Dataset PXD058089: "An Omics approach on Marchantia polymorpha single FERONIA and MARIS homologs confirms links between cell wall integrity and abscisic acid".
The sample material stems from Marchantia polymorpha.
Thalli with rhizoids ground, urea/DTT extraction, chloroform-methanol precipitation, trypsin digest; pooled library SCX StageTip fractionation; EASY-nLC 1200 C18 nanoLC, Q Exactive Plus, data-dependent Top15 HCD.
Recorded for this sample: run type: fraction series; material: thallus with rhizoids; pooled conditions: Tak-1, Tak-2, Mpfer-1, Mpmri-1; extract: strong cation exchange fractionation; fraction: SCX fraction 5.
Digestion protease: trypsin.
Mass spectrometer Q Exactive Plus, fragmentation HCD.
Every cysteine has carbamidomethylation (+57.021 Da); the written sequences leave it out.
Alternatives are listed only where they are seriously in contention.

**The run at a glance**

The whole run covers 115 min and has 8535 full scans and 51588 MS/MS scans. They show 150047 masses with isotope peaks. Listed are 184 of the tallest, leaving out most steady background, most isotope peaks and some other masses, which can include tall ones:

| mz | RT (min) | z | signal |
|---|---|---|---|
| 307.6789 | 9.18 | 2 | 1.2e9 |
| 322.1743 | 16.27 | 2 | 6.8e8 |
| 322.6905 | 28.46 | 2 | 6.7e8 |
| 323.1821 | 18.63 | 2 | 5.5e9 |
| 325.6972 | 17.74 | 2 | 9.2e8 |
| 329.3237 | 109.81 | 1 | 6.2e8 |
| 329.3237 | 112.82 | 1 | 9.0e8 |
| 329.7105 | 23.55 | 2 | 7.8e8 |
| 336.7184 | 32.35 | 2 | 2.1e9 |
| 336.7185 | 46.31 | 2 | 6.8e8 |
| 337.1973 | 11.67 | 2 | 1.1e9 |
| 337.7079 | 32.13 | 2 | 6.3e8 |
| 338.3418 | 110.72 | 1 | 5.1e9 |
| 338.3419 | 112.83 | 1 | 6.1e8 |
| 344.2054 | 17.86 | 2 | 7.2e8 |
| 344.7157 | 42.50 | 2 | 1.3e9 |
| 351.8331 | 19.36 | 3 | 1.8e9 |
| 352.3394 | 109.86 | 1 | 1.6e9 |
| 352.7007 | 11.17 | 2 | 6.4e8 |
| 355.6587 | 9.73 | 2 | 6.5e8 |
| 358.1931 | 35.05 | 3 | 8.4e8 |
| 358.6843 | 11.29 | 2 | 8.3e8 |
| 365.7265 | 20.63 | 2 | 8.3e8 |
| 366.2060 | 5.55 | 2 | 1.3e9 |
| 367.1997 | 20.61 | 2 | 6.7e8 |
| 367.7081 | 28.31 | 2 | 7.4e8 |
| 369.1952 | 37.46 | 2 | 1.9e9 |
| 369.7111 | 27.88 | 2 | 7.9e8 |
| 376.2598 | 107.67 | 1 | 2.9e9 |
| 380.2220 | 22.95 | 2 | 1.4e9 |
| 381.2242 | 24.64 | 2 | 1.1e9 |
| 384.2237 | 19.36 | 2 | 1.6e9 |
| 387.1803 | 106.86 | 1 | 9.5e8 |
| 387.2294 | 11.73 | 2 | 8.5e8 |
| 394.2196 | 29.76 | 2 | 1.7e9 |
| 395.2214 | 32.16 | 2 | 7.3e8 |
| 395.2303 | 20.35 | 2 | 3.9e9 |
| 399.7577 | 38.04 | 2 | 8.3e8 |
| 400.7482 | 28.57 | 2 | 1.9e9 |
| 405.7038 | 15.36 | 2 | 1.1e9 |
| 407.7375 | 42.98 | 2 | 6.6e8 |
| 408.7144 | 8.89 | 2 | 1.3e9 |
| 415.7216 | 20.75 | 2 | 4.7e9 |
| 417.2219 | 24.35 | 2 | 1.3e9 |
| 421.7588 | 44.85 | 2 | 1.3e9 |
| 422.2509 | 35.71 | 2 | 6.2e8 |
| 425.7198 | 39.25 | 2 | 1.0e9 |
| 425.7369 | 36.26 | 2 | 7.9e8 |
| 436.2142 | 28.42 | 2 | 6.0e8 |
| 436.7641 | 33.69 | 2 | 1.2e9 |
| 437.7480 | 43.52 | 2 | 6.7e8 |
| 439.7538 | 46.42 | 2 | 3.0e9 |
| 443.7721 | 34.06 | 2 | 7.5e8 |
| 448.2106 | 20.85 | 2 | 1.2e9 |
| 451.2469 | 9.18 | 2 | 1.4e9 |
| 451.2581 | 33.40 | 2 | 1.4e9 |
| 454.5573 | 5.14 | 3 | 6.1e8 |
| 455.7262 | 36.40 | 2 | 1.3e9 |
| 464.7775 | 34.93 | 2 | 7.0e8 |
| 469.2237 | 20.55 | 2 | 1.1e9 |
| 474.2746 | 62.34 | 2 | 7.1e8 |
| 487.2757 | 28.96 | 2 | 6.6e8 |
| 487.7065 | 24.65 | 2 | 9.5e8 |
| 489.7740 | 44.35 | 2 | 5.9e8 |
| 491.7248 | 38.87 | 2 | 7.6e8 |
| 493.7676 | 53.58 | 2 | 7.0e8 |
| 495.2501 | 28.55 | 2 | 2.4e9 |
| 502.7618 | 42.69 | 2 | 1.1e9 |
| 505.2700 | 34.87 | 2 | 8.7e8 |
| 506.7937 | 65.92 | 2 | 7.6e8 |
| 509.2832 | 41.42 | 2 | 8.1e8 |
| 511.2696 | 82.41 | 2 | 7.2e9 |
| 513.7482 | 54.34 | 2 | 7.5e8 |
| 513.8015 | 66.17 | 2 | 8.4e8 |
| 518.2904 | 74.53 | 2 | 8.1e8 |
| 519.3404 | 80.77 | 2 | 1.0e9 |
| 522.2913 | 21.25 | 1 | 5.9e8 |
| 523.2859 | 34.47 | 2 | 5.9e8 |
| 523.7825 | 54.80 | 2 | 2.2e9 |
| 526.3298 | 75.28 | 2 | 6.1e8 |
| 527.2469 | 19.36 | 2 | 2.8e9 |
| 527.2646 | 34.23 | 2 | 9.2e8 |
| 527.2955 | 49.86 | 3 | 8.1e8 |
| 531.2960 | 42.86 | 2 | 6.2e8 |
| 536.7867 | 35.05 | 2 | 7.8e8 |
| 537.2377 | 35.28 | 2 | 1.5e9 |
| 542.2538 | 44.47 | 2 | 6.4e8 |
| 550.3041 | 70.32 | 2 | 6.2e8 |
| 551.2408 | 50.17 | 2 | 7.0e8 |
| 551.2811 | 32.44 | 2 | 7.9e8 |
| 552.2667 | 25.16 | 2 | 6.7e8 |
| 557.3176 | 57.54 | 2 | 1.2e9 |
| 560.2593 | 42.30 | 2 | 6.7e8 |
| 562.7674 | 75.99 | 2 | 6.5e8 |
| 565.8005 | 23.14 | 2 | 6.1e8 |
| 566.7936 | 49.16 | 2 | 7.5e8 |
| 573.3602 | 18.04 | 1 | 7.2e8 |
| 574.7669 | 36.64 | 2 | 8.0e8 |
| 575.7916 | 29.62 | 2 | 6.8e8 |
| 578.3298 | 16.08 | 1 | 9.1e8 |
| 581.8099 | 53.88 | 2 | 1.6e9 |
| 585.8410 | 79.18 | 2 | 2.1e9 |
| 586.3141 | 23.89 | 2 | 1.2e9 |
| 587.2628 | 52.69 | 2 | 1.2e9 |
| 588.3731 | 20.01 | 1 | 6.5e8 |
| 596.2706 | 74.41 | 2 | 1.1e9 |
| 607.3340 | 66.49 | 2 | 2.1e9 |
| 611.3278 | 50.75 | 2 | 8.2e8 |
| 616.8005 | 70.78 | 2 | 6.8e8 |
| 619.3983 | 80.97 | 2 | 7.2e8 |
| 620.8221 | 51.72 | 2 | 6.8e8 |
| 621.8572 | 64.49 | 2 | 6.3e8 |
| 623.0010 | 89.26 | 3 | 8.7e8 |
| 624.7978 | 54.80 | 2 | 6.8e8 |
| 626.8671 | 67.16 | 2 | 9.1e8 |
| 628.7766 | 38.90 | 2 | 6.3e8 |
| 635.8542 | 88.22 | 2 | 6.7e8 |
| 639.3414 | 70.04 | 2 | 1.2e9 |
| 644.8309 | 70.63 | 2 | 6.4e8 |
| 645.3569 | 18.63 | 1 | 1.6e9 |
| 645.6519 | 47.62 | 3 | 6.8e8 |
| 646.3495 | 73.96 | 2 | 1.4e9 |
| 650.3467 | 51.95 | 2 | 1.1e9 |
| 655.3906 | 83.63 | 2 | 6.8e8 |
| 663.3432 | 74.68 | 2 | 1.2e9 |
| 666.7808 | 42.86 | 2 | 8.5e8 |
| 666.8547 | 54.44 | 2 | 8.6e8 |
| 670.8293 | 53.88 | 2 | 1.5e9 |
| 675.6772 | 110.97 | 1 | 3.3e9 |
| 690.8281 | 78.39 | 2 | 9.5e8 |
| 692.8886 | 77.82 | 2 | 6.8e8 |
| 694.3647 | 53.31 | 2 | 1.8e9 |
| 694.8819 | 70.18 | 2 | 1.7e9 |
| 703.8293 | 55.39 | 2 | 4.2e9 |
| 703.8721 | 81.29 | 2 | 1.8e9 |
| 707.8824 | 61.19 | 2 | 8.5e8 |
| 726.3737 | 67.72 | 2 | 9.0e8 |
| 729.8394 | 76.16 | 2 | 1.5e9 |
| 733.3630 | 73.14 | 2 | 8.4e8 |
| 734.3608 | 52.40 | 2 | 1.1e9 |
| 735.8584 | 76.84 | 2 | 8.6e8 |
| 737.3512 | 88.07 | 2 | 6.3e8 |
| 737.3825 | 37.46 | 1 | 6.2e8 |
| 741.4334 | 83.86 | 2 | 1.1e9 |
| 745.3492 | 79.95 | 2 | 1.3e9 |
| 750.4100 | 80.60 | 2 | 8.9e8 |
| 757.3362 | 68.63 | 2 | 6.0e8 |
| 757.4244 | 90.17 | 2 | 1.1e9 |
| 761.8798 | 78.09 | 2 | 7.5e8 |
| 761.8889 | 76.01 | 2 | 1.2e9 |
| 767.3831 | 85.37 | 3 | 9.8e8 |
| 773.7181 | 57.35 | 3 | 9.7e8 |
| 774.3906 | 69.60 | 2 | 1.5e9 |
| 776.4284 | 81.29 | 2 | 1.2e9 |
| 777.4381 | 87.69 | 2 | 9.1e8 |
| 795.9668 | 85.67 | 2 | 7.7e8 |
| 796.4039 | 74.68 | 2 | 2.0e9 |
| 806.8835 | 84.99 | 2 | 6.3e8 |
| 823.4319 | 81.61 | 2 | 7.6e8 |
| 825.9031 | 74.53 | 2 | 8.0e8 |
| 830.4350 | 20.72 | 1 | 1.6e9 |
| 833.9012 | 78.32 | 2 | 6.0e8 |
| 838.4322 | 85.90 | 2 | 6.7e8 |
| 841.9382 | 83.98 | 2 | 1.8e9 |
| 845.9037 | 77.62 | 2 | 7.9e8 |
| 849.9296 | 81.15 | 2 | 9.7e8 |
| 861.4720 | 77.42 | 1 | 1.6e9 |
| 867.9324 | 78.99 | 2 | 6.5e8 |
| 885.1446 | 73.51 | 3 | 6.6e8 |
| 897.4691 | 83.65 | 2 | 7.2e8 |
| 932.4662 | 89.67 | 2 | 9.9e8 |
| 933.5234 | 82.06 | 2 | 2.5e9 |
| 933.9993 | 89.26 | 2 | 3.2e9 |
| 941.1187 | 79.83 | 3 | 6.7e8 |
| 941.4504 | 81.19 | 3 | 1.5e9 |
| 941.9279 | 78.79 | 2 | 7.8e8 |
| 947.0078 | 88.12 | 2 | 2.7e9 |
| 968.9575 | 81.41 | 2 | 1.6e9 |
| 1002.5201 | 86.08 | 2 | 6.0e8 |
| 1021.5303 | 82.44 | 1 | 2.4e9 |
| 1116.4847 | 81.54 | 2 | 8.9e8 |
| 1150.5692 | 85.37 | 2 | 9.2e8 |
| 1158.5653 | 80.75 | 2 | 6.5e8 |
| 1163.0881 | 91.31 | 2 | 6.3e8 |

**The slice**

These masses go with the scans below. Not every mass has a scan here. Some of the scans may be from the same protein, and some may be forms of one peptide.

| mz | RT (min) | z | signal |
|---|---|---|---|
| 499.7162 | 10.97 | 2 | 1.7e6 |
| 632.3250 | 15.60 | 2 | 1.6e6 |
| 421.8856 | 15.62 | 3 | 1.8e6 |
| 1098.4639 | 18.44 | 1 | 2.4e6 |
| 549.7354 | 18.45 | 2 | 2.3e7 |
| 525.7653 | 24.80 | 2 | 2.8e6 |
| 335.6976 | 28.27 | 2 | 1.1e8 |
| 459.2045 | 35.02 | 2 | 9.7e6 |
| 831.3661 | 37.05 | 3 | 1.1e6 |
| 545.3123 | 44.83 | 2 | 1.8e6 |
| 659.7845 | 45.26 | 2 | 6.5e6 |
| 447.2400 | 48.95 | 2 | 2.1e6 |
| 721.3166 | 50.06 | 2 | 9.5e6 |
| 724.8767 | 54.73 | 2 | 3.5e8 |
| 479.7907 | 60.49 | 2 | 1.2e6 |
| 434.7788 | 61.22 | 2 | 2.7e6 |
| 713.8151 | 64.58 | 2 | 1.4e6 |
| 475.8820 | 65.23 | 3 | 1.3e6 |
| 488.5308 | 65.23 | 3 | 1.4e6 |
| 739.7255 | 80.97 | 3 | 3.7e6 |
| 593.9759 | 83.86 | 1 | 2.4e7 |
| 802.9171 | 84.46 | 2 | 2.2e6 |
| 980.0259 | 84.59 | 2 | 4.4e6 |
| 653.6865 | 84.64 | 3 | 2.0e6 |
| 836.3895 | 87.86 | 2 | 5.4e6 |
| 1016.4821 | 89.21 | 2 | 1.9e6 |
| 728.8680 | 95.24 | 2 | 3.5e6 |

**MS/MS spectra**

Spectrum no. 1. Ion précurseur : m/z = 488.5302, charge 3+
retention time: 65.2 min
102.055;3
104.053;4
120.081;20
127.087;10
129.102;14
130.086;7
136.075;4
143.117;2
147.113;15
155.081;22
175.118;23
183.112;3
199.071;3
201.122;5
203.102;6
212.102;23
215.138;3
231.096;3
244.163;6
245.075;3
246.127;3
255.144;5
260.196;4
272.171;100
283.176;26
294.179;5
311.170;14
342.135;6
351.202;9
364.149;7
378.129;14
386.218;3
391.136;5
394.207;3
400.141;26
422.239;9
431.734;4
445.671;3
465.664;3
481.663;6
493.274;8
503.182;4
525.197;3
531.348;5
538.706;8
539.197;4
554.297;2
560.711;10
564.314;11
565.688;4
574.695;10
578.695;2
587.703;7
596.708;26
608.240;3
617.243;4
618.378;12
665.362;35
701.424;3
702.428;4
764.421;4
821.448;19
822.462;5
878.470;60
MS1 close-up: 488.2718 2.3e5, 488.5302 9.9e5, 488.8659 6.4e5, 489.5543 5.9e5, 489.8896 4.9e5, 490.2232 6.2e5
Peptide: TELSQSDMFDPR and a calcium ion in place of two protons (+37.947 Da), position not fixed by the fragments [0.25]
Peaks accounted for: {"y(1)": 175.12, "y(2)": 272.17, "y(9)++": 560.71, "y(10)++": 617.24, "b(2)": 231.10, "y(2)-NH3": 255.14, "y(10)-H2O++": 608.24, "a(2)": 203.10, "immonium E": 102.06, "immonium M": 104.05, "immonium F": 120.08}

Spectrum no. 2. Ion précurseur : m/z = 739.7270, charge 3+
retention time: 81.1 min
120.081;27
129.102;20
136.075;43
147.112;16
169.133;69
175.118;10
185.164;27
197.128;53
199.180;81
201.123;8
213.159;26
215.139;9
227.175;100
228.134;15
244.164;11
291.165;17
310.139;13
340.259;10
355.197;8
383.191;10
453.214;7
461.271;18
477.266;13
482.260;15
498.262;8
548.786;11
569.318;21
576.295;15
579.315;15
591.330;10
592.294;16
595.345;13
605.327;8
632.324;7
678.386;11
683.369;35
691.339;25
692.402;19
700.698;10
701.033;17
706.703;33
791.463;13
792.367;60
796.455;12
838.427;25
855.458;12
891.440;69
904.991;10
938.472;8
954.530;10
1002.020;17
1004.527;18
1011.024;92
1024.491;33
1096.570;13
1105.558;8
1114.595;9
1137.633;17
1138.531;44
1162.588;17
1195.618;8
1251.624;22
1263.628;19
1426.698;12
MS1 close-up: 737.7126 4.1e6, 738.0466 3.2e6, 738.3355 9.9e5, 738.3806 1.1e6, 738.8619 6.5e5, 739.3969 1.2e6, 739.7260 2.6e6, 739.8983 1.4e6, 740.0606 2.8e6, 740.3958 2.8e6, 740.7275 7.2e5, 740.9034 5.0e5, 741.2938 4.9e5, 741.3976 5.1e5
Peptide: VPPN[+0.9840]GLVLYTGTIVTDDGKEK [0.98]
Peaks accounted for: {"y(1)": 147.11, "y(4)": 461.27, "y(5)": 576.30, "y(6)": 691.34, "y(7)": 792.37, "y(8)": 891.44, "y(9)": 1004.53, "y(10)": 1105.56, "y(11)": 1162.59, "y(12)": 1263.63, "y(12)++": 632.32, "y(13)": 1426.70, "y(17)++": 904.99, "y(19)++": 1011.02, "y(20)+++": 706.70, "b(2)": 197.13, "b(6)": 579.32, "b(7)": 678.39, "b(8)": 791.46, "b(9)": 954.53, "y(1)-H2O": 129.10, "y(19)-H2O++": 1002.02, "b(12)-H2O": 1195.62, "a(2)": 169.13, "int. LV-CO": 185.16, "int. VT": 201.12, "int. LV": 213.16, "int. TI": 215.14, "int. PPN[+0.9840]": 310.14, "int. PN[+0.9840]GL": 383.19, "int. PN[+0.9840]GLV": 482.26, "int. PN[+0.9840]GLVL": 595.35, "immonium Y": 136.08}

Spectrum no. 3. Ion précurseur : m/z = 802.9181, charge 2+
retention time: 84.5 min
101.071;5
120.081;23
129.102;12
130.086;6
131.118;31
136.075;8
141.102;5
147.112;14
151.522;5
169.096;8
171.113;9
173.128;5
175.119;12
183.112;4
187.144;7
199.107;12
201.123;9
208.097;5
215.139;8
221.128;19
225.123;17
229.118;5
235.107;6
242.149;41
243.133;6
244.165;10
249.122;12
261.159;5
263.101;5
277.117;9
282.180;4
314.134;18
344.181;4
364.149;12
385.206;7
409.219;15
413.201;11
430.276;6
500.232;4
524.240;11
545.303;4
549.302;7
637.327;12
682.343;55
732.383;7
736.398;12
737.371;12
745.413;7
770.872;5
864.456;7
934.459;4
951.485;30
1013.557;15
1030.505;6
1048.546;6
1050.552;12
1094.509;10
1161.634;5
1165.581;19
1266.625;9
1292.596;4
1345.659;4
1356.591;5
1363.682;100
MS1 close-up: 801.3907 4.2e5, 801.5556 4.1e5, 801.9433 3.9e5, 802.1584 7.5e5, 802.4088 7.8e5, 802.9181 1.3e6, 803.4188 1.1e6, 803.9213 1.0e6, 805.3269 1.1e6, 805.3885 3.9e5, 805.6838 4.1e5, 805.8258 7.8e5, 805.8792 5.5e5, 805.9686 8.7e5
Peptide: IQPTDVSQVLDFSR [0.99]
Peaks accounted for: {"y(1)": 175.12, "y(3)": 409.22, "y(4)": 524.24, "y(5)": 637.33, "y(6)": 736.40, "y(7)": 864.46, "y(8)": 951.49, "y(9)": 1050.55, "y(10)": 1165.58, "y(11)": 1266.63, "y(12)": 1363.68, "y(12)++": 682.34, "b(2)": 242.15, "y(8)-NH3": 934.46, "y(12)-H2O": 1345.66, "y(13)-H2O++": 737.37, "b(2)-NH3": 225.12, "int. PT-CO": 171.11, "int. PT": 199.11, "int. LD-CO": 201.12, "int. LD": 229.12, "int. FS": 235.11, "int. DF": 263.10, "int. PTD": 314.13, "int. PTDV": 413.20, "int. PTDVS": 500.23, "immonium Q": 101.07, "immonium F": 120.08}

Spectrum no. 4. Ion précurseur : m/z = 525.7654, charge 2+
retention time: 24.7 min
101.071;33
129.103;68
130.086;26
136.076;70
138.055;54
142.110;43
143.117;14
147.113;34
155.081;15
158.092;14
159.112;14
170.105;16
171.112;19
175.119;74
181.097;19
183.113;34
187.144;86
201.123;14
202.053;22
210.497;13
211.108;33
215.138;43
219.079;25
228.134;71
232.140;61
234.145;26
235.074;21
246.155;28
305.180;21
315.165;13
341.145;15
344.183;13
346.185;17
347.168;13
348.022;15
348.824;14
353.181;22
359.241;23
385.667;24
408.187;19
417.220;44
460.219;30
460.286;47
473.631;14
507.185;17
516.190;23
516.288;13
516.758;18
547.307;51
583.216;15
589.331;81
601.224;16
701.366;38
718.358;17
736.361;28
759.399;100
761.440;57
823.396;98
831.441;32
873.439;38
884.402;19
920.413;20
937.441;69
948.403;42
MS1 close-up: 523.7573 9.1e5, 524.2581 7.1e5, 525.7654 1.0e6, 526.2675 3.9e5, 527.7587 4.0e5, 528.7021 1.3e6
Peptide: INSM[+15.9949]ETIAR [0.99]
Peaks accounted for: {"y(1)": 175.12, "y(2)": 246.16, "y(3)": 359.24, "y(4)": 460.29, "y(5)": 589.33, "y(6)": 736.36, "y(7)": 823.40, "y(8)": 937.44, "b(2)": 228.13, "b(3)": 315.17, "y(1)-NH3": 158.09, "y(6)-H2O": 718.36, "y(7)-CH4SO": 759.40, "y(8)-CH4SO": 873.44, "y(8)-NH3": 920.41, "y(8)-H2O++": 460.22, "b(2)-NH3": 211.11, "parent-H2O++": 516.76, "int. ETI": 344.18}

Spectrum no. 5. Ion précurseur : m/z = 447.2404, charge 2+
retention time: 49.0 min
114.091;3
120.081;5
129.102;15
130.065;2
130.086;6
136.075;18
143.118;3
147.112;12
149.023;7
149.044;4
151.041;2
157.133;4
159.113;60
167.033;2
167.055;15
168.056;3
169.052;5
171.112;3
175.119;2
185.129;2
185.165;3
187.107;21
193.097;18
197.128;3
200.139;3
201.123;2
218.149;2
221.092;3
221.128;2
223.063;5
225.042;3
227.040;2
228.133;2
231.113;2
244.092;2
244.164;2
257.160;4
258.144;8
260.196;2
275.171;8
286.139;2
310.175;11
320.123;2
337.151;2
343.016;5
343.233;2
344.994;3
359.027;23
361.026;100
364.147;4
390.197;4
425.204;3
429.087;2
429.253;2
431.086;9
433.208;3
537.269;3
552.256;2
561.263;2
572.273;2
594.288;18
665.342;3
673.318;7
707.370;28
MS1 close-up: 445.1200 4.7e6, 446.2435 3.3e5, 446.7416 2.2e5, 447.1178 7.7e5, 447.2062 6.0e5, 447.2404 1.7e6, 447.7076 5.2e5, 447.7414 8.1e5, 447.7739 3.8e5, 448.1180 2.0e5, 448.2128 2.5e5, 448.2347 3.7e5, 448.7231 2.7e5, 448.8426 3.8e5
Peptide: SVLGFDQK [0.99]
Peaks accounted for: {"y(1)": 147.11, "y(2)": 275.17, "y(3)": 390.20, "y(4)": 537.27, "y(5)": 594.29, "y(6)": 707.37, "b(2)": 187.11, "y(1)-H2O": 129.10, "y(1)-NH3": 130.09, "y(2)-H2O": 257.16, "y(2)-NH3": 258.14, "a(2)": 159.11, "int. GFD": 320.12, "int. LGFD": 433.21, "immonium F": 120.08}

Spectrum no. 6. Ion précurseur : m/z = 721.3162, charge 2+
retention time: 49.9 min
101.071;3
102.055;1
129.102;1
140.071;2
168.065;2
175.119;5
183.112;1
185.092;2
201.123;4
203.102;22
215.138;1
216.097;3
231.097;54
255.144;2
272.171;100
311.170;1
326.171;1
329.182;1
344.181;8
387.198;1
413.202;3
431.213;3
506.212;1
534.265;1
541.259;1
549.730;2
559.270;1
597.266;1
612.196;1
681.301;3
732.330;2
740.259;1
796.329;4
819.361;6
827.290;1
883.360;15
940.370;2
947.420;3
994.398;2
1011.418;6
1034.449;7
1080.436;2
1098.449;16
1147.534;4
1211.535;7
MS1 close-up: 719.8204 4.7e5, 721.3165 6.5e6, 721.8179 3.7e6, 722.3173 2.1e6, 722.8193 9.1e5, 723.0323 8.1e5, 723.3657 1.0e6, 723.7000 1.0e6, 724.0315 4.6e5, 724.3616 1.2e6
Peptide: TELSQSDM[+15.9949]FDPR [0.99]
Peaks accounted for: {"y(1)": 175.12, "y(2)": 272.17, "y(3)": 387.20, "y(4)": 534.27, "y(5)": 681.30, "y(6)": 796.33, "y(7)": 883.36, "y(8)": 1011.42, "y(8)++": 506.21, "y(9)": 1098.45, "y(9)++": 549.73, "y(10)": 1211.54, "b(2)": 231.10, "b(3)": 344.18, "b(4)": 431.21, "b(5)": 559.27, "y(2)-NH3": 255.14, "y(6)-CH4SO": 732.33, "y(7)-CH4SO": 819.36, "y(8)-CH4SO": 947.42, "y(8)-NH3": 994.40, "y(9)-CH4SO": 1034.45, "y(9)-H2O": 1080.44, "y(10)-CH4SO": 1147.53, "y(10)-H2O++": 597.27, "b(3)-H2O": 326.17, "b(4)-H2O": 413.20, "b(5)-H2O": 541.26, "a(2)": 203.10, "int. LS-H2O": 183.11, "int. LS": 201.12, "int. SQ": 216.10, "int. LSQ-H2O": 311.17, "int. LSQ": 329.18, "immonium Q": 101.07, "immonium E": 102.06}

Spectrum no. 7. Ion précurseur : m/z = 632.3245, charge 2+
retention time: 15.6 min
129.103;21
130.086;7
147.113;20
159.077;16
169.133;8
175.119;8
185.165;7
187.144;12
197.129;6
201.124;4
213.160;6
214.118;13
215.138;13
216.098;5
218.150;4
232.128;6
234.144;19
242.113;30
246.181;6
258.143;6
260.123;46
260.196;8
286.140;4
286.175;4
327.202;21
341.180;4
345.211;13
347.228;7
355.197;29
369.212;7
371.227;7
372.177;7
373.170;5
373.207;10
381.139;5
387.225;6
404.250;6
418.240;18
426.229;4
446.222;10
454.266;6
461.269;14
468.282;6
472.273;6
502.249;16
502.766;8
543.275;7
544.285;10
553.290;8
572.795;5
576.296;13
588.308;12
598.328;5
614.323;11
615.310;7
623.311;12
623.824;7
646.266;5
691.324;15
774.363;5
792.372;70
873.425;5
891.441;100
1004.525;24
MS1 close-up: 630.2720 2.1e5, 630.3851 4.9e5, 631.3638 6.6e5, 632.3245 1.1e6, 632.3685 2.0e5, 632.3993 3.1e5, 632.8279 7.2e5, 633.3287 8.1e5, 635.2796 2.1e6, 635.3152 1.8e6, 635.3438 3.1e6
Relative to scan 2, this peptide measures about 953.52 Da lighter. Recurring here: scan 2's y(1), y(4), y(5), y(6), y(7), y(8) and y(9).
Peptide: TGTIVTDDGKEK [0.99]
Peaks accounted for: {"y(1)": 147.11, "y(3)": 404.25, "y(4)": 461.27, "y(5)": 576.30, "y(6)": 691.32, "y(7)": 792.37, "y(8)": 891.44, "y(8)++": 446.22, "y(9)": 1004.53, "y(9)++": 502.77, "y(10)++": 553.29, "b(2)": 159.08, "b(3)": 260.12, "b(4)": 373.21, "b(5)": 472.27, "y(1)-H2O": 129.10, "y(1)-NH3": 130.09, "y(2)-H2O": 258.14, "y(3)-NH3": 387.23, "y(7)-H2O": 774.36, "y(8)-H2O": 873.43, "y(10)-H2O++": 544.29, "y(11)-H2O++": 572.80, "b(3)-H2O": 242.11, "b(4)-H2O": 355.20, "b(5)-H2O": 454.27, "a(3)": 232.13, "a(4)": 345.21, "int. IV-CO": 185.17, "int. TI-CO": 187.14, "int. TI-H2O": 197.13, "int. VT": 201.12, "int. IV": 213.16, "int. TI": 215.14, "int. GTIV": 371.23}

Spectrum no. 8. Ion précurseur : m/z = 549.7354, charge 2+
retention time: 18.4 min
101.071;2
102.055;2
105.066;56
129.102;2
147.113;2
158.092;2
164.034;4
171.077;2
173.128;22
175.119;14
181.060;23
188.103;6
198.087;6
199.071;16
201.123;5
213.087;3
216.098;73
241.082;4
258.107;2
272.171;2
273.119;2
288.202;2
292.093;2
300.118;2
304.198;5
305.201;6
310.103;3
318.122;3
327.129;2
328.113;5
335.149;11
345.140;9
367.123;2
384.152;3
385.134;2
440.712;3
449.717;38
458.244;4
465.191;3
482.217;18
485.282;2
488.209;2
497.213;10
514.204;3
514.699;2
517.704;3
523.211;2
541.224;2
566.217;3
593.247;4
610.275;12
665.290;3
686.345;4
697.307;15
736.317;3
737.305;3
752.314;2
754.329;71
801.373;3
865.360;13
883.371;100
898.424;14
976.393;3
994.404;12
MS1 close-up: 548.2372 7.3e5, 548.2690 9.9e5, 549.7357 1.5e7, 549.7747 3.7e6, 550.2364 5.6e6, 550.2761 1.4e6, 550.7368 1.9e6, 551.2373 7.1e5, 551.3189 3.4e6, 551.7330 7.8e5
Peptide: SQEGSQFCR [0.99]
Peaks accounted for: {"y(1)": 175.12, "y(2)": 335.15, "y(3)": 482.22, "y(4)": 610.28, "y(5)": 697.31, "y(6)": 754.33, "y(7)": 883.37, "b(2)": 216.10, "b(3)": 345.14, "y(1)-NH3": 158.09, "y(2)-NH3": 318.12, "y(3)-NH3": 465.19, "y(4)-NH3": 593.25, "y(6)-H2O": 736.32, "y(6)-NH3": 737.31, "y(7)-H2O": 865.36, "y(8)-NH3": 994.40, "y(8)-H2O++": 497.21, "b(2)-H2O": 198.09, "b(2)-NH3": 199.07, "b(3)-H2O": 327.13, "b(3)-NH3": 328.11, "b(4)-H2O": 384.15, "b(4)-NH3": 385.13, "a(2)": 188.10, "parent-NH3++": 541.22, "int. QE": 258.11, "int. GSQ": 273.12, "immonium Q": 101.07, "immonium E": 102.06}

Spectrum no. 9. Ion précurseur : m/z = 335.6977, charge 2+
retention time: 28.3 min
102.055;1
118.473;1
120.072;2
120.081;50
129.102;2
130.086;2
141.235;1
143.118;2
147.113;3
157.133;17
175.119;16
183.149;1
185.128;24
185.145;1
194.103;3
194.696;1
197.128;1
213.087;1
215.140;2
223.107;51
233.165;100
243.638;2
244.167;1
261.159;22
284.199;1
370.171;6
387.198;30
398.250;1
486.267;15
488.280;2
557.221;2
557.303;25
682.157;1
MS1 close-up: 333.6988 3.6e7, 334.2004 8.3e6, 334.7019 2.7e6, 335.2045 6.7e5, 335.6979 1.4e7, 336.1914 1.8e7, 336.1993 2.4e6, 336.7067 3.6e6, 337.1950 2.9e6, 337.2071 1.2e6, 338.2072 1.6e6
Peptide: LAPGQGK [0.30]
Peaks accounted for: {"y(1)": 147.11, "y(5)": 486.27, "y(5)++": 243.64, "y(6)": 557.30, "b(2)": 185.13, "y(1)-H2O": 129.10, "y(1)-NH3": 130.09, "a(2)": 157.13}

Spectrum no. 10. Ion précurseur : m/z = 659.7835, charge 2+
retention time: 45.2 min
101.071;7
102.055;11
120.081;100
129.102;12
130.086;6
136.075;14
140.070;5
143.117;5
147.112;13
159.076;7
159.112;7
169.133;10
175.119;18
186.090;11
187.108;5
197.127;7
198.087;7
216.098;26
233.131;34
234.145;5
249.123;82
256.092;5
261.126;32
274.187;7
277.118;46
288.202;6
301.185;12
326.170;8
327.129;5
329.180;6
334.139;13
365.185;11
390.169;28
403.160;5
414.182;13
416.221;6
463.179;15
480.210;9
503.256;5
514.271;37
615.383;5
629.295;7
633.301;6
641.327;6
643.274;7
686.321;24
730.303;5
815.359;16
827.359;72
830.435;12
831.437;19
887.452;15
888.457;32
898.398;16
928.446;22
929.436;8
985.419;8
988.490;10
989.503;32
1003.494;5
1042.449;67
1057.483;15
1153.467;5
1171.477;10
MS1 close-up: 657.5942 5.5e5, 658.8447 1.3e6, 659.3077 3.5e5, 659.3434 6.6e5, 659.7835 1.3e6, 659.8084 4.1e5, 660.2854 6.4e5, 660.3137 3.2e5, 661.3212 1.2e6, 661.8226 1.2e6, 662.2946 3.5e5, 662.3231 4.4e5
Peptide: FEGSAPSYDMSK [0.99]
Peaks accounted for: {"y(1)": 147.11, "y(2)": 234.15, "y(3)": 365.19, "y(4)": 480.21, "y(5)": 643.27, "y(6)": 730.30, "y(7)": 827.36, "y(7)++": 414.18, "y(8)": 898.40, "y(9)": 985.42, "y(10)": 1042.45, "b(2)": 277.12, "b(3)": 334.14, "y(1)-H2O": 129.10, "y(1)-NH3": 130.09, "b(4)-H2O": 403.16, "a(2)": 249.12, "int. PSYD": 463.18, "immonium E": 102.06, "immonium F": 120.08, "immonium Y": 136.08}
Likely co-fragmented peptide: TGGLTGPSIETQR/2 at m/z 658.84, with b(2) 159.08, y(1) 175.12, b(3) 216.10, b(4) 329.18, y(7) 830.44, y(8) 887.45

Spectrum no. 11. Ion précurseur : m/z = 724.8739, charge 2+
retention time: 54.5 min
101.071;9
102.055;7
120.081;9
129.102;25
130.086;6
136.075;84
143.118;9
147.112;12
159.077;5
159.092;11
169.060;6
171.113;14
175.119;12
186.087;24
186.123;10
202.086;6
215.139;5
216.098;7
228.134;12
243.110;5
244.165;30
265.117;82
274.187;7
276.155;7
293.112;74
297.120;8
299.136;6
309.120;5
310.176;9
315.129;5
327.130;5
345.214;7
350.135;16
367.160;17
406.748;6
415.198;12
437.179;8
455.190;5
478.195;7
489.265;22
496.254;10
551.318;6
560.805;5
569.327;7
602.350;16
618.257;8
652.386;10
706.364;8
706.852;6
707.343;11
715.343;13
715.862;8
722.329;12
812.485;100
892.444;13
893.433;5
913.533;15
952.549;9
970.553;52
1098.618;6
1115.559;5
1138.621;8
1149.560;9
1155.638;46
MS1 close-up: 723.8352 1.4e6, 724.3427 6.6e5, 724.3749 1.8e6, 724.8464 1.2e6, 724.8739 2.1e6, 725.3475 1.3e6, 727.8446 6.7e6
Peptide: no confident match

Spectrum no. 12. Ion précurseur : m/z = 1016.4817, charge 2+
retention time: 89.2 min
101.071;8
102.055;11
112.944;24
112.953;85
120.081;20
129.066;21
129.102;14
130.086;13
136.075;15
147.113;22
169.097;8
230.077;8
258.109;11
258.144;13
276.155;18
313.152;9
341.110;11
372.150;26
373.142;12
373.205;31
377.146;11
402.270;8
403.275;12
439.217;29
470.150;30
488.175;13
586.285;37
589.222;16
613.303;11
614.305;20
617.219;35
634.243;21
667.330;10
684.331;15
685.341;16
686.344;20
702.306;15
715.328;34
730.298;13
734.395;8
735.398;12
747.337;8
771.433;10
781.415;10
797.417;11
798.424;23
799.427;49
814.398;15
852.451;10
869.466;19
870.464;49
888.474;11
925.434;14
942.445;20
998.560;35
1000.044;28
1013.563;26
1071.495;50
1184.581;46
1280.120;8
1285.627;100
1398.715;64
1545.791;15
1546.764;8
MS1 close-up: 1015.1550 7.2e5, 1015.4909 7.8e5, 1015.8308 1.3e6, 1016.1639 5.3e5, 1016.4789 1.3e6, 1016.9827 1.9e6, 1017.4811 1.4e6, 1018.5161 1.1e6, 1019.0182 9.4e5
Peptide: GAEDNFLTLEQVEFYEK [0.99]
Peaks accounted for: {"y(1)": 147.11, "y(2)": 276.16, "y(3)": 439.22, "y(4)": 586.29, "y(5)": 715.33, "y(6)": 814.40, "y(7)": 942.45, "y(8)": 1071.50, "y(9)": 1184.58, "y(10)": 1285.63, "y(11)": 1398.72, "y(12)": 1545.79, "b(2)": 129.07, "b(3)": 258.11, "b(6)": 634.24, "b(7)": 747.34, "y(1)-H2O": 129.10, "y(1)-NH3": 130.09, "y(2)-H2O": 258.14, "y(7)-NH3": 925.43, "b(5)-NH3": 470.15, "b(6)-NH3": 617.22, "b(7)-NH3": 730.30, "a(2)": 101.07, "int. DN": 230.08, "int. DNF": 377.15, "immonium E": 102.06, "immonium F": 120.08, "immonium Y": 136.08}

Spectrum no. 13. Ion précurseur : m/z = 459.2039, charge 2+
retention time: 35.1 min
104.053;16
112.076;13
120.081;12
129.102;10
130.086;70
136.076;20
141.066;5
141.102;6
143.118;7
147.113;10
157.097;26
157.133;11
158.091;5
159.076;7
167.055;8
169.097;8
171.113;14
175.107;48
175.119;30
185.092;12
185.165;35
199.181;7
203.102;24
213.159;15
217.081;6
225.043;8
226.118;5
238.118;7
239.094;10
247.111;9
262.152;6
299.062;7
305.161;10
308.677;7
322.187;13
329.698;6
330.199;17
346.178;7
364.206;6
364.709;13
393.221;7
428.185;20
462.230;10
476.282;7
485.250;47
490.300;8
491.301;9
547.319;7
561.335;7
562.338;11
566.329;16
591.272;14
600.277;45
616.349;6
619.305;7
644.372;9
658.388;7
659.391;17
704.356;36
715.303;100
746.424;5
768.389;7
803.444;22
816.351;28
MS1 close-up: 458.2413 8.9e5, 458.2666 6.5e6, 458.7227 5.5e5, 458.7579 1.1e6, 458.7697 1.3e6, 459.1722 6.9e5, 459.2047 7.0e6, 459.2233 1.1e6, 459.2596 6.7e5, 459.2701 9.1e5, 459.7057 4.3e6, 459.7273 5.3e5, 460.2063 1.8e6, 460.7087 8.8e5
Peptide: TTDDYFR [0.99]
Peaks accounted for: {"y(1)": 175.12, "y(2)": 322.19, "y(3)": 485.25, "y(4)": 600.28, "y(5)": 715.30, "y(6)": 816.35, "b(2)": 203.10, "y(1)-NH3": 158.09, "y(2)-NH3": 305.16, "b(2)-H2O": 185.09, "a(2)": 175.11, "immonium F": 120.08, "immonium Y": 136.08}

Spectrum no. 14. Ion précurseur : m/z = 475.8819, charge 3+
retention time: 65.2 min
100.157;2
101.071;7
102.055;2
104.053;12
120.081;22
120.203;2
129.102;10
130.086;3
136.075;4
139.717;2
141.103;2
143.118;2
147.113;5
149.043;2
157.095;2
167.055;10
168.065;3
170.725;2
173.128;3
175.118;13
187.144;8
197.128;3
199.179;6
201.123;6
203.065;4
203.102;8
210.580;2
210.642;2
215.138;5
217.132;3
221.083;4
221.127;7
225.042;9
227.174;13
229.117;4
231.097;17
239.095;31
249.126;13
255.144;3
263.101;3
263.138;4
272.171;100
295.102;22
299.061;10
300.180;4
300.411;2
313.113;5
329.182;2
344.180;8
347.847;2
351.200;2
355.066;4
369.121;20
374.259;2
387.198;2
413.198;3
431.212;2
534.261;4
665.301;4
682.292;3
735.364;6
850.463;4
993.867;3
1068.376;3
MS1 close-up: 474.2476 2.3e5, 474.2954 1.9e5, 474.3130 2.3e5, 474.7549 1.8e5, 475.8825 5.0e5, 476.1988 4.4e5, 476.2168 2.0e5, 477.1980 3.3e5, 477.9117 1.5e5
Relative to scan 6, this peptide measures about 15.99 Da lighter. Recurring here: scan 6's b(2), b(3), b(4), y(1), y(2), y(3) and y(4). Shifted by that mass: that scan's y(5) to 665.30.
Peptide: TELSQSDMFDPR [0.99]
Peaks accounted for: {"y(1)": 175.12, "y(2)": 272.17, "y(3)": 387.20, "y(4)": 534.26, "y(5)": 665.30, "b(2)": 231.10, "b(3)": 344.18, "b(4)": 431.21, "y(2)-NH3": 255.14, "b(4)-H2O": 413.20, "a(2)": 203.10, "int. LS-CO": 173.13, "int. LS": 201.12, "int. SD": 203.07, "int. FD": 263.10, "int. LSQ": 329.18, "immonium Q": 101.07, "immonium E": 102.06, "immonium M": 104.05, "immonium F": 120.08}

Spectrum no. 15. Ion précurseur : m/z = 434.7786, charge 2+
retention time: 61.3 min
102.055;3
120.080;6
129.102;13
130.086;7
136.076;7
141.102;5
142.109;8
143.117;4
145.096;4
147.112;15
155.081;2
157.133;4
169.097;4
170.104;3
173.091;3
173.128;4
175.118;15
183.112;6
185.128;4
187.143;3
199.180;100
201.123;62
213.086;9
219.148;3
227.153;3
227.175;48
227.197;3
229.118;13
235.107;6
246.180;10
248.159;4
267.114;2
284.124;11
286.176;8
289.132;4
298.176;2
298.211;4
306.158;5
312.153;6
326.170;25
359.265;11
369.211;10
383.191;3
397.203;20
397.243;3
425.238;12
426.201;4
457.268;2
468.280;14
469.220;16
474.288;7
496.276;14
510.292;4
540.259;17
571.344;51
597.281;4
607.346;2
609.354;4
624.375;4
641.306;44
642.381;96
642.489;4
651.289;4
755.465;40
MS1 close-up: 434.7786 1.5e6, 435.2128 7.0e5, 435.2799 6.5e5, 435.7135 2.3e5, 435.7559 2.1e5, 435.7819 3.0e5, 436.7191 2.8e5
Peptide: ILAPDLVK [0.99]
Peaks accounted for: {"y(1)": 147.11, "y(2)": 246.18, "y(3)": 359.27, "y(4)": 474.29, "y(5)": 571.34, "y(5)++": 286.18, "y(6)": 642.38, "y(7)": 755.47, "b(2)": 227.18, "b(3)": 298.21, "b(5)": 510.29, "y(1)-H2O": 129.10, "y(1)-NH3": 130.09, "y(4)-NH3": 457.27, "y(6)-H2O": 624.38, "a(2)": 199.18, "int. AP-CO": 141.10, "int. LA-CO": 157.13, "int. AP": 169.10, "int. LA": 185.13, "int. DL-CO": 201.12, "int. PD": 213.09, "int. DL": 229.12, "int. APD": 284.12, "int. PDL": 326.17, "int. PDLV": 425.24}

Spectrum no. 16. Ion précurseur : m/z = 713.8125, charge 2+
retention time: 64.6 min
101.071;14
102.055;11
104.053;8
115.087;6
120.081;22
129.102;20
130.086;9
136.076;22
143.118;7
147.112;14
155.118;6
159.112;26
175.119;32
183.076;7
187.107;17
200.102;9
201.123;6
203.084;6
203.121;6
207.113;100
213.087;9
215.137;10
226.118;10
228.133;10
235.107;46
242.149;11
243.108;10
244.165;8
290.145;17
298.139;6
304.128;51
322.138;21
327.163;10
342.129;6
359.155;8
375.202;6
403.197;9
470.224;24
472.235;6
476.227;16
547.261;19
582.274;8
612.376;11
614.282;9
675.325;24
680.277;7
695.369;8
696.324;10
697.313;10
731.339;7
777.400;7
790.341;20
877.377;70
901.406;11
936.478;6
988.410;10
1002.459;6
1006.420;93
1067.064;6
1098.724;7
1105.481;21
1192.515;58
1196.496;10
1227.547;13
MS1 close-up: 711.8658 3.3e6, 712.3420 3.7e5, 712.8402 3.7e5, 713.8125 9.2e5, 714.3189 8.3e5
Peptide: SFSVESDQAWDR [0.99]
Peaks accounted for: {"y(1)": 175.12, "y(2)": 290.15, "y(3)": 476.23, "y(4)": 547.26, "y(5)": 675.33, "y(6)": 790.34, "y(7)": 877.38, "y(8)": 1006.42, "y(9)": 1105.48, "y(10)": 1192.52, "b(2)": 235.11, "b(3)": 322.14, "y(8)-H2O": 988.41, "b(3)-H2O": 304.13, "b(4)-H2O": 403.20, "a(2)": 207.11, "int. SV-CO": 159.11, "int. SV": 187.11, "int. QA": 200.10, "immonium Q": 101.07, "immonium E": 102.06, "immonium F": 120.08}

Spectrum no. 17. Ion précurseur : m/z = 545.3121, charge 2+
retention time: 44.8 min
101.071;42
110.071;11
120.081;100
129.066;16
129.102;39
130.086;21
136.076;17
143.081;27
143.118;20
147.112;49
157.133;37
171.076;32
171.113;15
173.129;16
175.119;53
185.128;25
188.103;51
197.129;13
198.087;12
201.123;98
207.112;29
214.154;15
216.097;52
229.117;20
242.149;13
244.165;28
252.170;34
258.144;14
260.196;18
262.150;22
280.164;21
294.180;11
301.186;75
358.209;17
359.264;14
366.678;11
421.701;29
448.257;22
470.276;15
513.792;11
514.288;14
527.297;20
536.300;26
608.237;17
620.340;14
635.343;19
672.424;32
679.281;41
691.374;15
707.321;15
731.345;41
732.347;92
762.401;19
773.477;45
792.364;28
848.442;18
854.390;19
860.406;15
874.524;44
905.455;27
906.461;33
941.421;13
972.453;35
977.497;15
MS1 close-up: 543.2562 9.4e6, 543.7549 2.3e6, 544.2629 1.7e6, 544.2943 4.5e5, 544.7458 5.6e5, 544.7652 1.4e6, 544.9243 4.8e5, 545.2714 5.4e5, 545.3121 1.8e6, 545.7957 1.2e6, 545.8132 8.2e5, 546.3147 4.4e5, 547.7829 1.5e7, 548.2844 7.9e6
Peptide: NTTTAEIVIK [0.99]
Peaks accounted for: {"y(1)": 147.11, "y(2)": 260.20, "y(3)": 359.26, "y(6)": 672.42, "y(7)": 773.48, "y(8)": 874.52, "b(2)": 216.10, "y(1)-H2O": 129.10, "y(1)-NH3": 130.09, "b(2)-H2O": 198.09, "a(2)": 188.10, "parent-H2O++": 536.30}

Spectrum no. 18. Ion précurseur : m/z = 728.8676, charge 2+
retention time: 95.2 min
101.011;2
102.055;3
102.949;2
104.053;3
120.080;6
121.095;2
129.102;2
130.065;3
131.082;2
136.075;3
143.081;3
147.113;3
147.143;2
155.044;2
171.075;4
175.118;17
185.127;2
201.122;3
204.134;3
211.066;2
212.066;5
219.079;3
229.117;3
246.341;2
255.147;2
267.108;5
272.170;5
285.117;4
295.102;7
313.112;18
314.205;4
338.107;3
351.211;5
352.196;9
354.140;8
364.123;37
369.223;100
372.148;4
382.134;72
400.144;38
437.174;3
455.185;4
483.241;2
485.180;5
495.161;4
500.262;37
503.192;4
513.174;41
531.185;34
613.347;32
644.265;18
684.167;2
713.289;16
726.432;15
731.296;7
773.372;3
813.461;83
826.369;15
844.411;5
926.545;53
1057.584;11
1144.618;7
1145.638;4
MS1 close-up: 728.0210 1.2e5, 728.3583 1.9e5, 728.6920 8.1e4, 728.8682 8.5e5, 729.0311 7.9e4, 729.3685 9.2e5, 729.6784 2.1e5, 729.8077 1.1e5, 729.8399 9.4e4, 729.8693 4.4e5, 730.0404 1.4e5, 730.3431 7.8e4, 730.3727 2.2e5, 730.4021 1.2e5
Peptide: GN[-17.0265]GTSMISLIMPPR [0.70]
Peaks accounted for: {"y(1)": 175.12, "y(2)": 272.17, "y(3)": 369.22, "y(4)": 500.26, "y(5)": 613.35, "y(6)": 726.43, "y(7)": 813.46, "y(8)": 926.55, "y(9)": 1057.58, "y(10)": 1144.62, "b(2)": 155.04, "b(3)": 212.07, "b(4)": 313.11, "b(5)": 400.14, "b(6)": 531.19, "b(7)": 644.27, "b(8)": 731.30, "y(2)-NH3": 255.15, "y(3)-H2O": 351.21, "y(3)-NH3": 352.20, "b(4)-H2O": 295.10, "b(5)-H2O": 382.13, "b(6)-H2O": 513.17, "b(8)-H2O": 713.29, "b(9)-H2O": 826.37, "a(4)": 285.12, "a(5)": 372.15, "a(6)": 503.19, "int. IS": 201.12, "int. SM": 219.08, "int. ISL": 314.21, "immonium M": 104.05}

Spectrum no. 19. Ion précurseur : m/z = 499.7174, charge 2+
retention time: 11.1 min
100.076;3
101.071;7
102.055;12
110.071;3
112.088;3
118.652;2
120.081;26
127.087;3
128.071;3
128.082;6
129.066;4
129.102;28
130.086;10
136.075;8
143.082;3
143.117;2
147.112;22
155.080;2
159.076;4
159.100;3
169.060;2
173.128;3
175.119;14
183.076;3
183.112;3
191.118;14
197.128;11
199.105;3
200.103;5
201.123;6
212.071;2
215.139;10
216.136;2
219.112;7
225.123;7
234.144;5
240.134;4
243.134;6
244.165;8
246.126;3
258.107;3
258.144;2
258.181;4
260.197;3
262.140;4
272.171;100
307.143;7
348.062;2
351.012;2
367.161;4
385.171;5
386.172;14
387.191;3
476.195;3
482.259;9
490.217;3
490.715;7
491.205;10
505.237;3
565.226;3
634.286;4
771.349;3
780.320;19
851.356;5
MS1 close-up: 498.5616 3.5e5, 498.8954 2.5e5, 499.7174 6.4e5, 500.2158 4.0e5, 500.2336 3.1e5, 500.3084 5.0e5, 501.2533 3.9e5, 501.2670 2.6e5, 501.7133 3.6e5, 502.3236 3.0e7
Peptide: FASQEECK [0.80]
Peaks accounted for: {"y(1)": 147.11, "y(2)": 307.14, "y(4)": 565.23, "y(6)": 780.32, "y(7)": 851.36, "b(2)": 219.11, "y(1)-H2O": 129.10, "y(1)-NH3": 130.09, "a(2)": 191.12, "parent-H2O++": 490.72, "parent-NH3++": 491.21, "immonium Q": 101.07, "immonium E": 102.06, "immonium F": 120.08}

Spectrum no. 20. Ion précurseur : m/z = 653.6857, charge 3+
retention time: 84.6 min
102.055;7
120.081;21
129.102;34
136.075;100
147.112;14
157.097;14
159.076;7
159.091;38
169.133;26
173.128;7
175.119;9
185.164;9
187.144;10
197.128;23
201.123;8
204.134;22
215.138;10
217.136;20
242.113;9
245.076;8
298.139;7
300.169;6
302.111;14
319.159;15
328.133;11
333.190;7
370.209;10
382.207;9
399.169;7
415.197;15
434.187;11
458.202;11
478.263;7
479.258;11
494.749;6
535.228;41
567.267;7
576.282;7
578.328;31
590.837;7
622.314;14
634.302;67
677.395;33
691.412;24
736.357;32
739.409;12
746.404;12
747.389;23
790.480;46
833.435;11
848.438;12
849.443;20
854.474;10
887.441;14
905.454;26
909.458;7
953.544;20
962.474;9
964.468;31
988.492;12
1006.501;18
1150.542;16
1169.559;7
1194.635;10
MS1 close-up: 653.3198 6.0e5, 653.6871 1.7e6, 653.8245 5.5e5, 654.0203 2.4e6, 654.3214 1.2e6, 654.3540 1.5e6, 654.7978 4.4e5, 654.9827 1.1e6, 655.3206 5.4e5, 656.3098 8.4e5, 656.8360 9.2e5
Peptide: VPPNGLVLYTGTIVTDDGK [0.99]
Peaks accounted for: {"y(1)": 147.11, "y(2)": 204.13, "y(3)": 319.16, "y(4)": 434.19, "y(5)": 535.23, "y(6)": 634.30, "y(7)": 747.39, "y(8)": 848.44, "y(9)": 905.45, "y(10)": 1006.50, "y(11)": 1169.56, "y(16)++": 833.44, "b(2)": 197.13, "b(6)": 578.33, "b(7)": 677.40, "b(8)": 790.48, "b(9)": 953.54, "y(1)-H2O": 129.10, "y(9)-H2O": 887.44, "y(10)-H2O": 988.49, "y(10)-H2O++": 494.75, "y(11)-H2O++": 576.28, "a(2)": 169.13, "int. TG": 159.08, "int. VT-CO": 173.13, "int. TI-CO": 187.14, "int. VT": 201.12, "int. TI": 215.14, "int. PNGL": 382.21, "int. PPNGL": 479.26, "immonium Y": 136.08}

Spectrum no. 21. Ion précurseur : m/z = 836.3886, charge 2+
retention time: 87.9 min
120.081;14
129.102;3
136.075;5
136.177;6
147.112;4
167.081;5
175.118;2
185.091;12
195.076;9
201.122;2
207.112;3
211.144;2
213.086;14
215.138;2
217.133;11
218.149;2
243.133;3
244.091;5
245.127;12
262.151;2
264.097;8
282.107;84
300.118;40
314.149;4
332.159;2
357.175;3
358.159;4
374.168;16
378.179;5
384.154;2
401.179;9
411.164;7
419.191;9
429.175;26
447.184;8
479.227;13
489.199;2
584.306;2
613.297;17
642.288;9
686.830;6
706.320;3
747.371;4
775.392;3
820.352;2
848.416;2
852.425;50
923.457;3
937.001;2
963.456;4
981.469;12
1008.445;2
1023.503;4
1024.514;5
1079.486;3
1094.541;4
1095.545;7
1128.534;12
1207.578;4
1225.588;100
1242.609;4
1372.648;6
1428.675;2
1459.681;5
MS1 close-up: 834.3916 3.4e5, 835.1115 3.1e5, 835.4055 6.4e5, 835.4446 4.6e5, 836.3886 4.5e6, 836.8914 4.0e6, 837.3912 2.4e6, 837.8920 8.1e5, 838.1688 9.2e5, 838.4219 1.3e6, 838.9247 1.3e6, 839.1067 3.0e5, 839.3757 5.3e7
Peptide: DPSFPFEPLYTCAK [0.99]
Peaks accounted for: {"y(1)": 147.11, "y(2)": 218.15, "y(3)": 378.18, "y(4)": 479.23, "y(5)": 642.29, "y(7)": 852.43, "y(8)": 981.47, "y(9)": 1128.53, "y(10)": 1225.59, "y(10)++": 613.30, "y(11)": 1372.65, "y(11)++": 686.83, "y(12)": 1459.68, "b(2)": 213.09, "b(3)": 300.12, "b(4)": 447.18, "b(7)": 820.35, "y(1)-H2O": 129.10, "y(2)-NH3": 201.12, "y(8)-H2O": 963.46, "y(10)-H2O": 1207.58, "b(2)-H2O": 195.08, "b(3)-H2O": 282.11, "b(4)-H2O": 429.18, "a(2)": 185.09, "a(4)": 419.19, "int. PL": 211.14, "int. FP-CO": 217.13, "int. FP": 245.13, "int. PSF-H2O": 314.15, "int. PSF": 332.16, "int. PFE": 374.17, "int. PFEPL": 584.31, "int. PLYTCA": 706.32, "int. PFEPLY": 747.37, "immonium F": 120.08, "immonium Y": 136.08}
Likely co-fragmented peptide: LEDAFATFGEVVESR/2 at m/z 835.41, with y(1) 175.12, b(2) 243.13, y(2) 262.15, b(3) 358.16, y(7) 775.39, y(9) 1023.50, y(10) 1094.54

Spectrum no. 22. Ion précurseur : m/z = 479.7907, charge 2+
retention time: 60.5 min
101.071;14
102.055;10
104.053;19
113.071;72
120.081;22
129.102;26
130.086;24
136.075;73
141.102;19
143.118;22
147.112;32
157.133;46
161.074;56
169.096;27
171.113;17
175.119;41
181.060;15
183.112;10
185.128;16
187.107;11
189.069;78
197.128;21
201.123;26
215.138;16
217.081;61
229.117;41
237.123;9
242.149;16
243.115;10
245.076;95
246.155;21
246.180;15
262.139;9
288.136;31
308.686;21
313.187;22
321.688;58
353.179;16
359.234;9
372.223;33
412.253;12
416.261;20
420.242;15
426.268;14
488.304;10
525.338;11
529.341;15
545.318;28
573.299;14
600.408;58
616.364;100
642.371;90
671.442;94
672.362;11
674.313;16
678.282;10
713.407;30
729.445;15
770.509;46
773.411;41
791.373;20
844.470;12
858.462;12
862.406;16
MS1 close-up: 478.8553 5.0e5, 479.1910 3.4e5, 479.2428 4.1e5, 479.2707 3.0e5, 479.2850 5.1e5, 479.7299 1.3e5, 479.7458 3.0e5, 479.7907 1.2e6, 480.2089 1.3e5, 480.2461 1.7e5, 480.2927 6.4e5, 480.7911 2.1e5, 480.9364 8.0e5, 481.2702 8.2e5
Peptide: GMVAGAIIVK [0.99]
Peaks accounted for: {"y(1)": 147.11, "y(2)": 246.18, "y(6)": 600.41, "y(7)": 671.44, "y(8)": 770.51, "b(2)": 189.07, "b(3)": 288.14, "y(1)-H2O": 129.10, "y(1)-NH3": 130.09, "a(2)": 161.07, "int. GAI": 242.15, "int. AGAI": 313.19, "immonium M": 104.05}
Likely co-fragmented peptide: LDIPVSSVK/2 at m/z 479.28, with b(2) 229.12, y(4) 420.24, y(6) 616.36, y(7) 729.45, y(8) 844.47

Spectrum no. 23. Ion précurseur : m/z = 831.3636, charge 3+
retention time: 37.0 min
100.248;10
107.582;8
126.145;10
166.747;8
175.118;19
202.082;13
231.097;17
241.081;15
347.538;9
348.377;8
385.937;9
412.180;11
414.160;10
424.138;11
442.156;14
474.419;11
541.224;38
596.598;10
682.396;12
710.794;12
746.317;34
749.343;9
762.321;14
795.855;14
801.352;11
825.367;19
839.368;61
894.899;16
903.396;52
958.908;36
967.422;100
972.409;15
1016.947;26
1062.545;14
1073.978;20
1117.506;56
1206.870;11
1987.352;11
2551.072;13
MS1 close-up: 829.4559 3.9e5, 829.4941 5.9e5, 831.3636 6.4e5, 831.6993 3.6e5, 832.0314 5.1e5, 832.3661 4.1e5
Peptide: EESNVQQSVAREDEEEESNQR [0.99]
Peaks accounted for: {"y(1)": 175.12, "y(11)++": 710.79, "y(12)++": 746.32, "y(13)++": 795.86, "y(14)++": 839.37, "y(15)++": 903.40, "y(16)++": 967.42, "y(17)++": 1016.95, "y(18)++": 1073.98, "y(19)++": 1117.51, "b(14)++": 801.35, "y(16)-NH3++": 958.91, "b(2)-H2O": 241.08, "b(4)-H2O": 442.16, "b(5)-H2O": 541.22, "a(2)": 231.10, "parent-H2O+++": 825.37, "int. SN": 202.08}

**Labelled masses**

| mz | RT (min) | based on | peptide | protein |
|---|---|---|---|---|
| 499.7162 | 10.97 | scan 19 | FASQEECK (uncertain) | Fe2OG dioxygenase domain-containing protein (A0A2R6XJD5), if the peptide is right |
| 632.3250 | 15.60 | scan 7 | TGTIVTDDGKEK | eRF1/Pelota-like N-terminal domain-containing protein (A0A176WFJ1) |
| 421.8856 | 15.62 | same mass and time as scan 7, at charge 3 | TGTIVTDDGKEK | eRF1/Pelota-like N-terminal domain-containing protein (A0A176WFJ1) |
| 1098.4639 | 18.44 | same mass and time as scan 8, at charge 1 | SQEGSQFCR | eRF1/Pelota-like N-terminal domain-containing protein (A0A176WFJ1) |
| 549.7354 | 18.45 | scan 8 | SQEGSQFCR | eRF1/Pelota-like N-terminal domain-containing protein (A0A176WFJ1) |
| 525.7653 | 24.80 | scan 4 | INSM[+15.9949]ETIAR | F-box/LRR-repeat protein 15-like leucin rich repeat domain-containing protein (A0A176WHK1) |
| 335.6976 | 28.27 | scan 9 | LAPGQGK (only a guess) | Anaphase-promoting complex subunit 1 (A0A176WCT0), if the peptide is right |
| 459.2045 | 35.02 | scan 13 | TTDDYFR | Fe2OG dioxygenase domain-containing protein (A0A2R6XJD5) |
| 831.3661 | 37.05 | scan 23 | EESNVQQSVAREDEEEESNQR | Fe2OG dioxygenase domain-containing protein (A0A176VMT6) |
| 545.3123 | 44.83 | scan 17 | NTTTAEIVIK | eRF1/Pelota-like N-terminal domain-containing protein (A0A176WFJ1) |
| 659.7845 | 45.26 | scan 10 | FEGSAPSYDMSK | Fe2OG dioxygenase domain-containing protein (A0A2R6XJD5) |
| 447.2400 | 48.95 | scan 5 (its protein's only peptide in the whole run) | SVLGFDQK | Nodulin-like domain-containing protein (A0AAF6BN52) (rests on one peptide) |
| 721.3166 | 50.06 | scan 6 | TELSQSDM[+15.9949]FDPR | eRF1/Pelota-like N-terminal domain-containing protein (A0A176WFJ1) |
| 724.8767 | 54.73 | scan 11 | unlabelled | - |
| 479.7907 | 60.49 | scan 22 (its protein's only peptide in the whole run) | GMVAGAIIVK | Uncharacterized protein (A0A176WQK3) (rests on one peptide) |
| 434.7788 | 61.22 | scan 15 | ILAPDLVK | Anaphase-promoting complex subunit 1 (A0A176WCT0) |
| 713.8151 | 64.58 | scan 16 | SFSVESDQAWDR | F-box/LRR-repeat protein 15-like leucin rich repeat domain-containing protein (A0A176WHK1) |
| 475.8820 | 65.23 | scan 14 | TELSQSDMFDPR | eRF1/Pelota-like N-terminal domain-containing protein (A0A176WFJ1) |
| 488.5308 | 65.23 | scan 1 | TELSQSDMFDPR plus a calcium ion in place of two protons (+37.947 Da), site not determined (only a guess) | eRF1/Pelota-like N-terminal domain-containing protein (A0A176WFJ1), if the peptide is right |
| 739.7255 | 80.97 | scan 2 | VPPN[+0.9840]GLVLYTGTIVTDDGKEK | eRF1/Pelota-like N-terminal domain-containing protein (A0A176WFJ1) |
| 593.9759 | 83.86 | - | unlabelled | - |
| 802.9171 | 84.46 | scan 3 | IQPTDVSQVLDFSR | Fe2OG dioxygenase domain-containing protein (A0A176VMT6) |
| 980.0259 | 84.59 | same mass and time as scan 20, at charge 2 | VPPNGLVLYTGTIVTDDGK | eRF1/Pelota-like N-terminal domain-containing protein (A0A176WFJ1) |
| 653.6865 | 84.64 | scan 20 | VPPNGLVLYTGTIVTDDGK | eRF1/Pelota-like N-terminal domain-containing protein (A0A176WFJ1) |
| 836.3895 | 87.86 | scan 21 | DPSFPFEPLYTCAK | Fe2OG dioxygenase domain-containing protein (A0A2R6XJD5) |
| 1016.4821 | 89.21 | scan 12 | GAEDNFLTLEQVEFYEK | Fe2OG dioxygenase domain-containing protein (A0A2R6XJD5) |
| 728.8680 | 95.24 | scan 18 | GN[-17.0265]GTSMISLIMPPR (uncertain) | eRF1/Pelota-like N-terminal domain-containing protein (A0A176WFJ1), if the peptide is right |

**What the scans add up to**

- Scans 2, 6, 7, 8, 14, 17 and 20: 6 peptides of eRF1/Pelota-like N-terminal domain-containing protein (AXG93_2834s1190, A0A176WFJ1). These scans cover residues 117-137, 265-276, 366-375 and 427-435 of its 467 residues. Scans 1 and 18 may belong here too.
- Scans 3 and 23: 2 peptides of Fe2OG dioxygenase domain-containing protein (AXG93_2117s1070, A0A176VMT6). These scans cover residues 42-55 and 167-187 of its 540 residues.
- Scans 4 and 16: 2 peptides of F-box/LRR-repeat protein 15-like leucin rich repeat domain-containing protein (AXG93_2278s1410, A0A176WHK1). These scans cover residues 255-266 and 447-455 of its 622 residues.
- Scans 10, 12, 13 and 21: 4 peptides of Fe2OG dioxygenase domain-containing protein (MARPO_0012s0126, A0A2R6XJD5). These scans cover residues 2-18, 65-71, 211-222 and 277-290 of its 303 residues. Scan 19 may belong here too.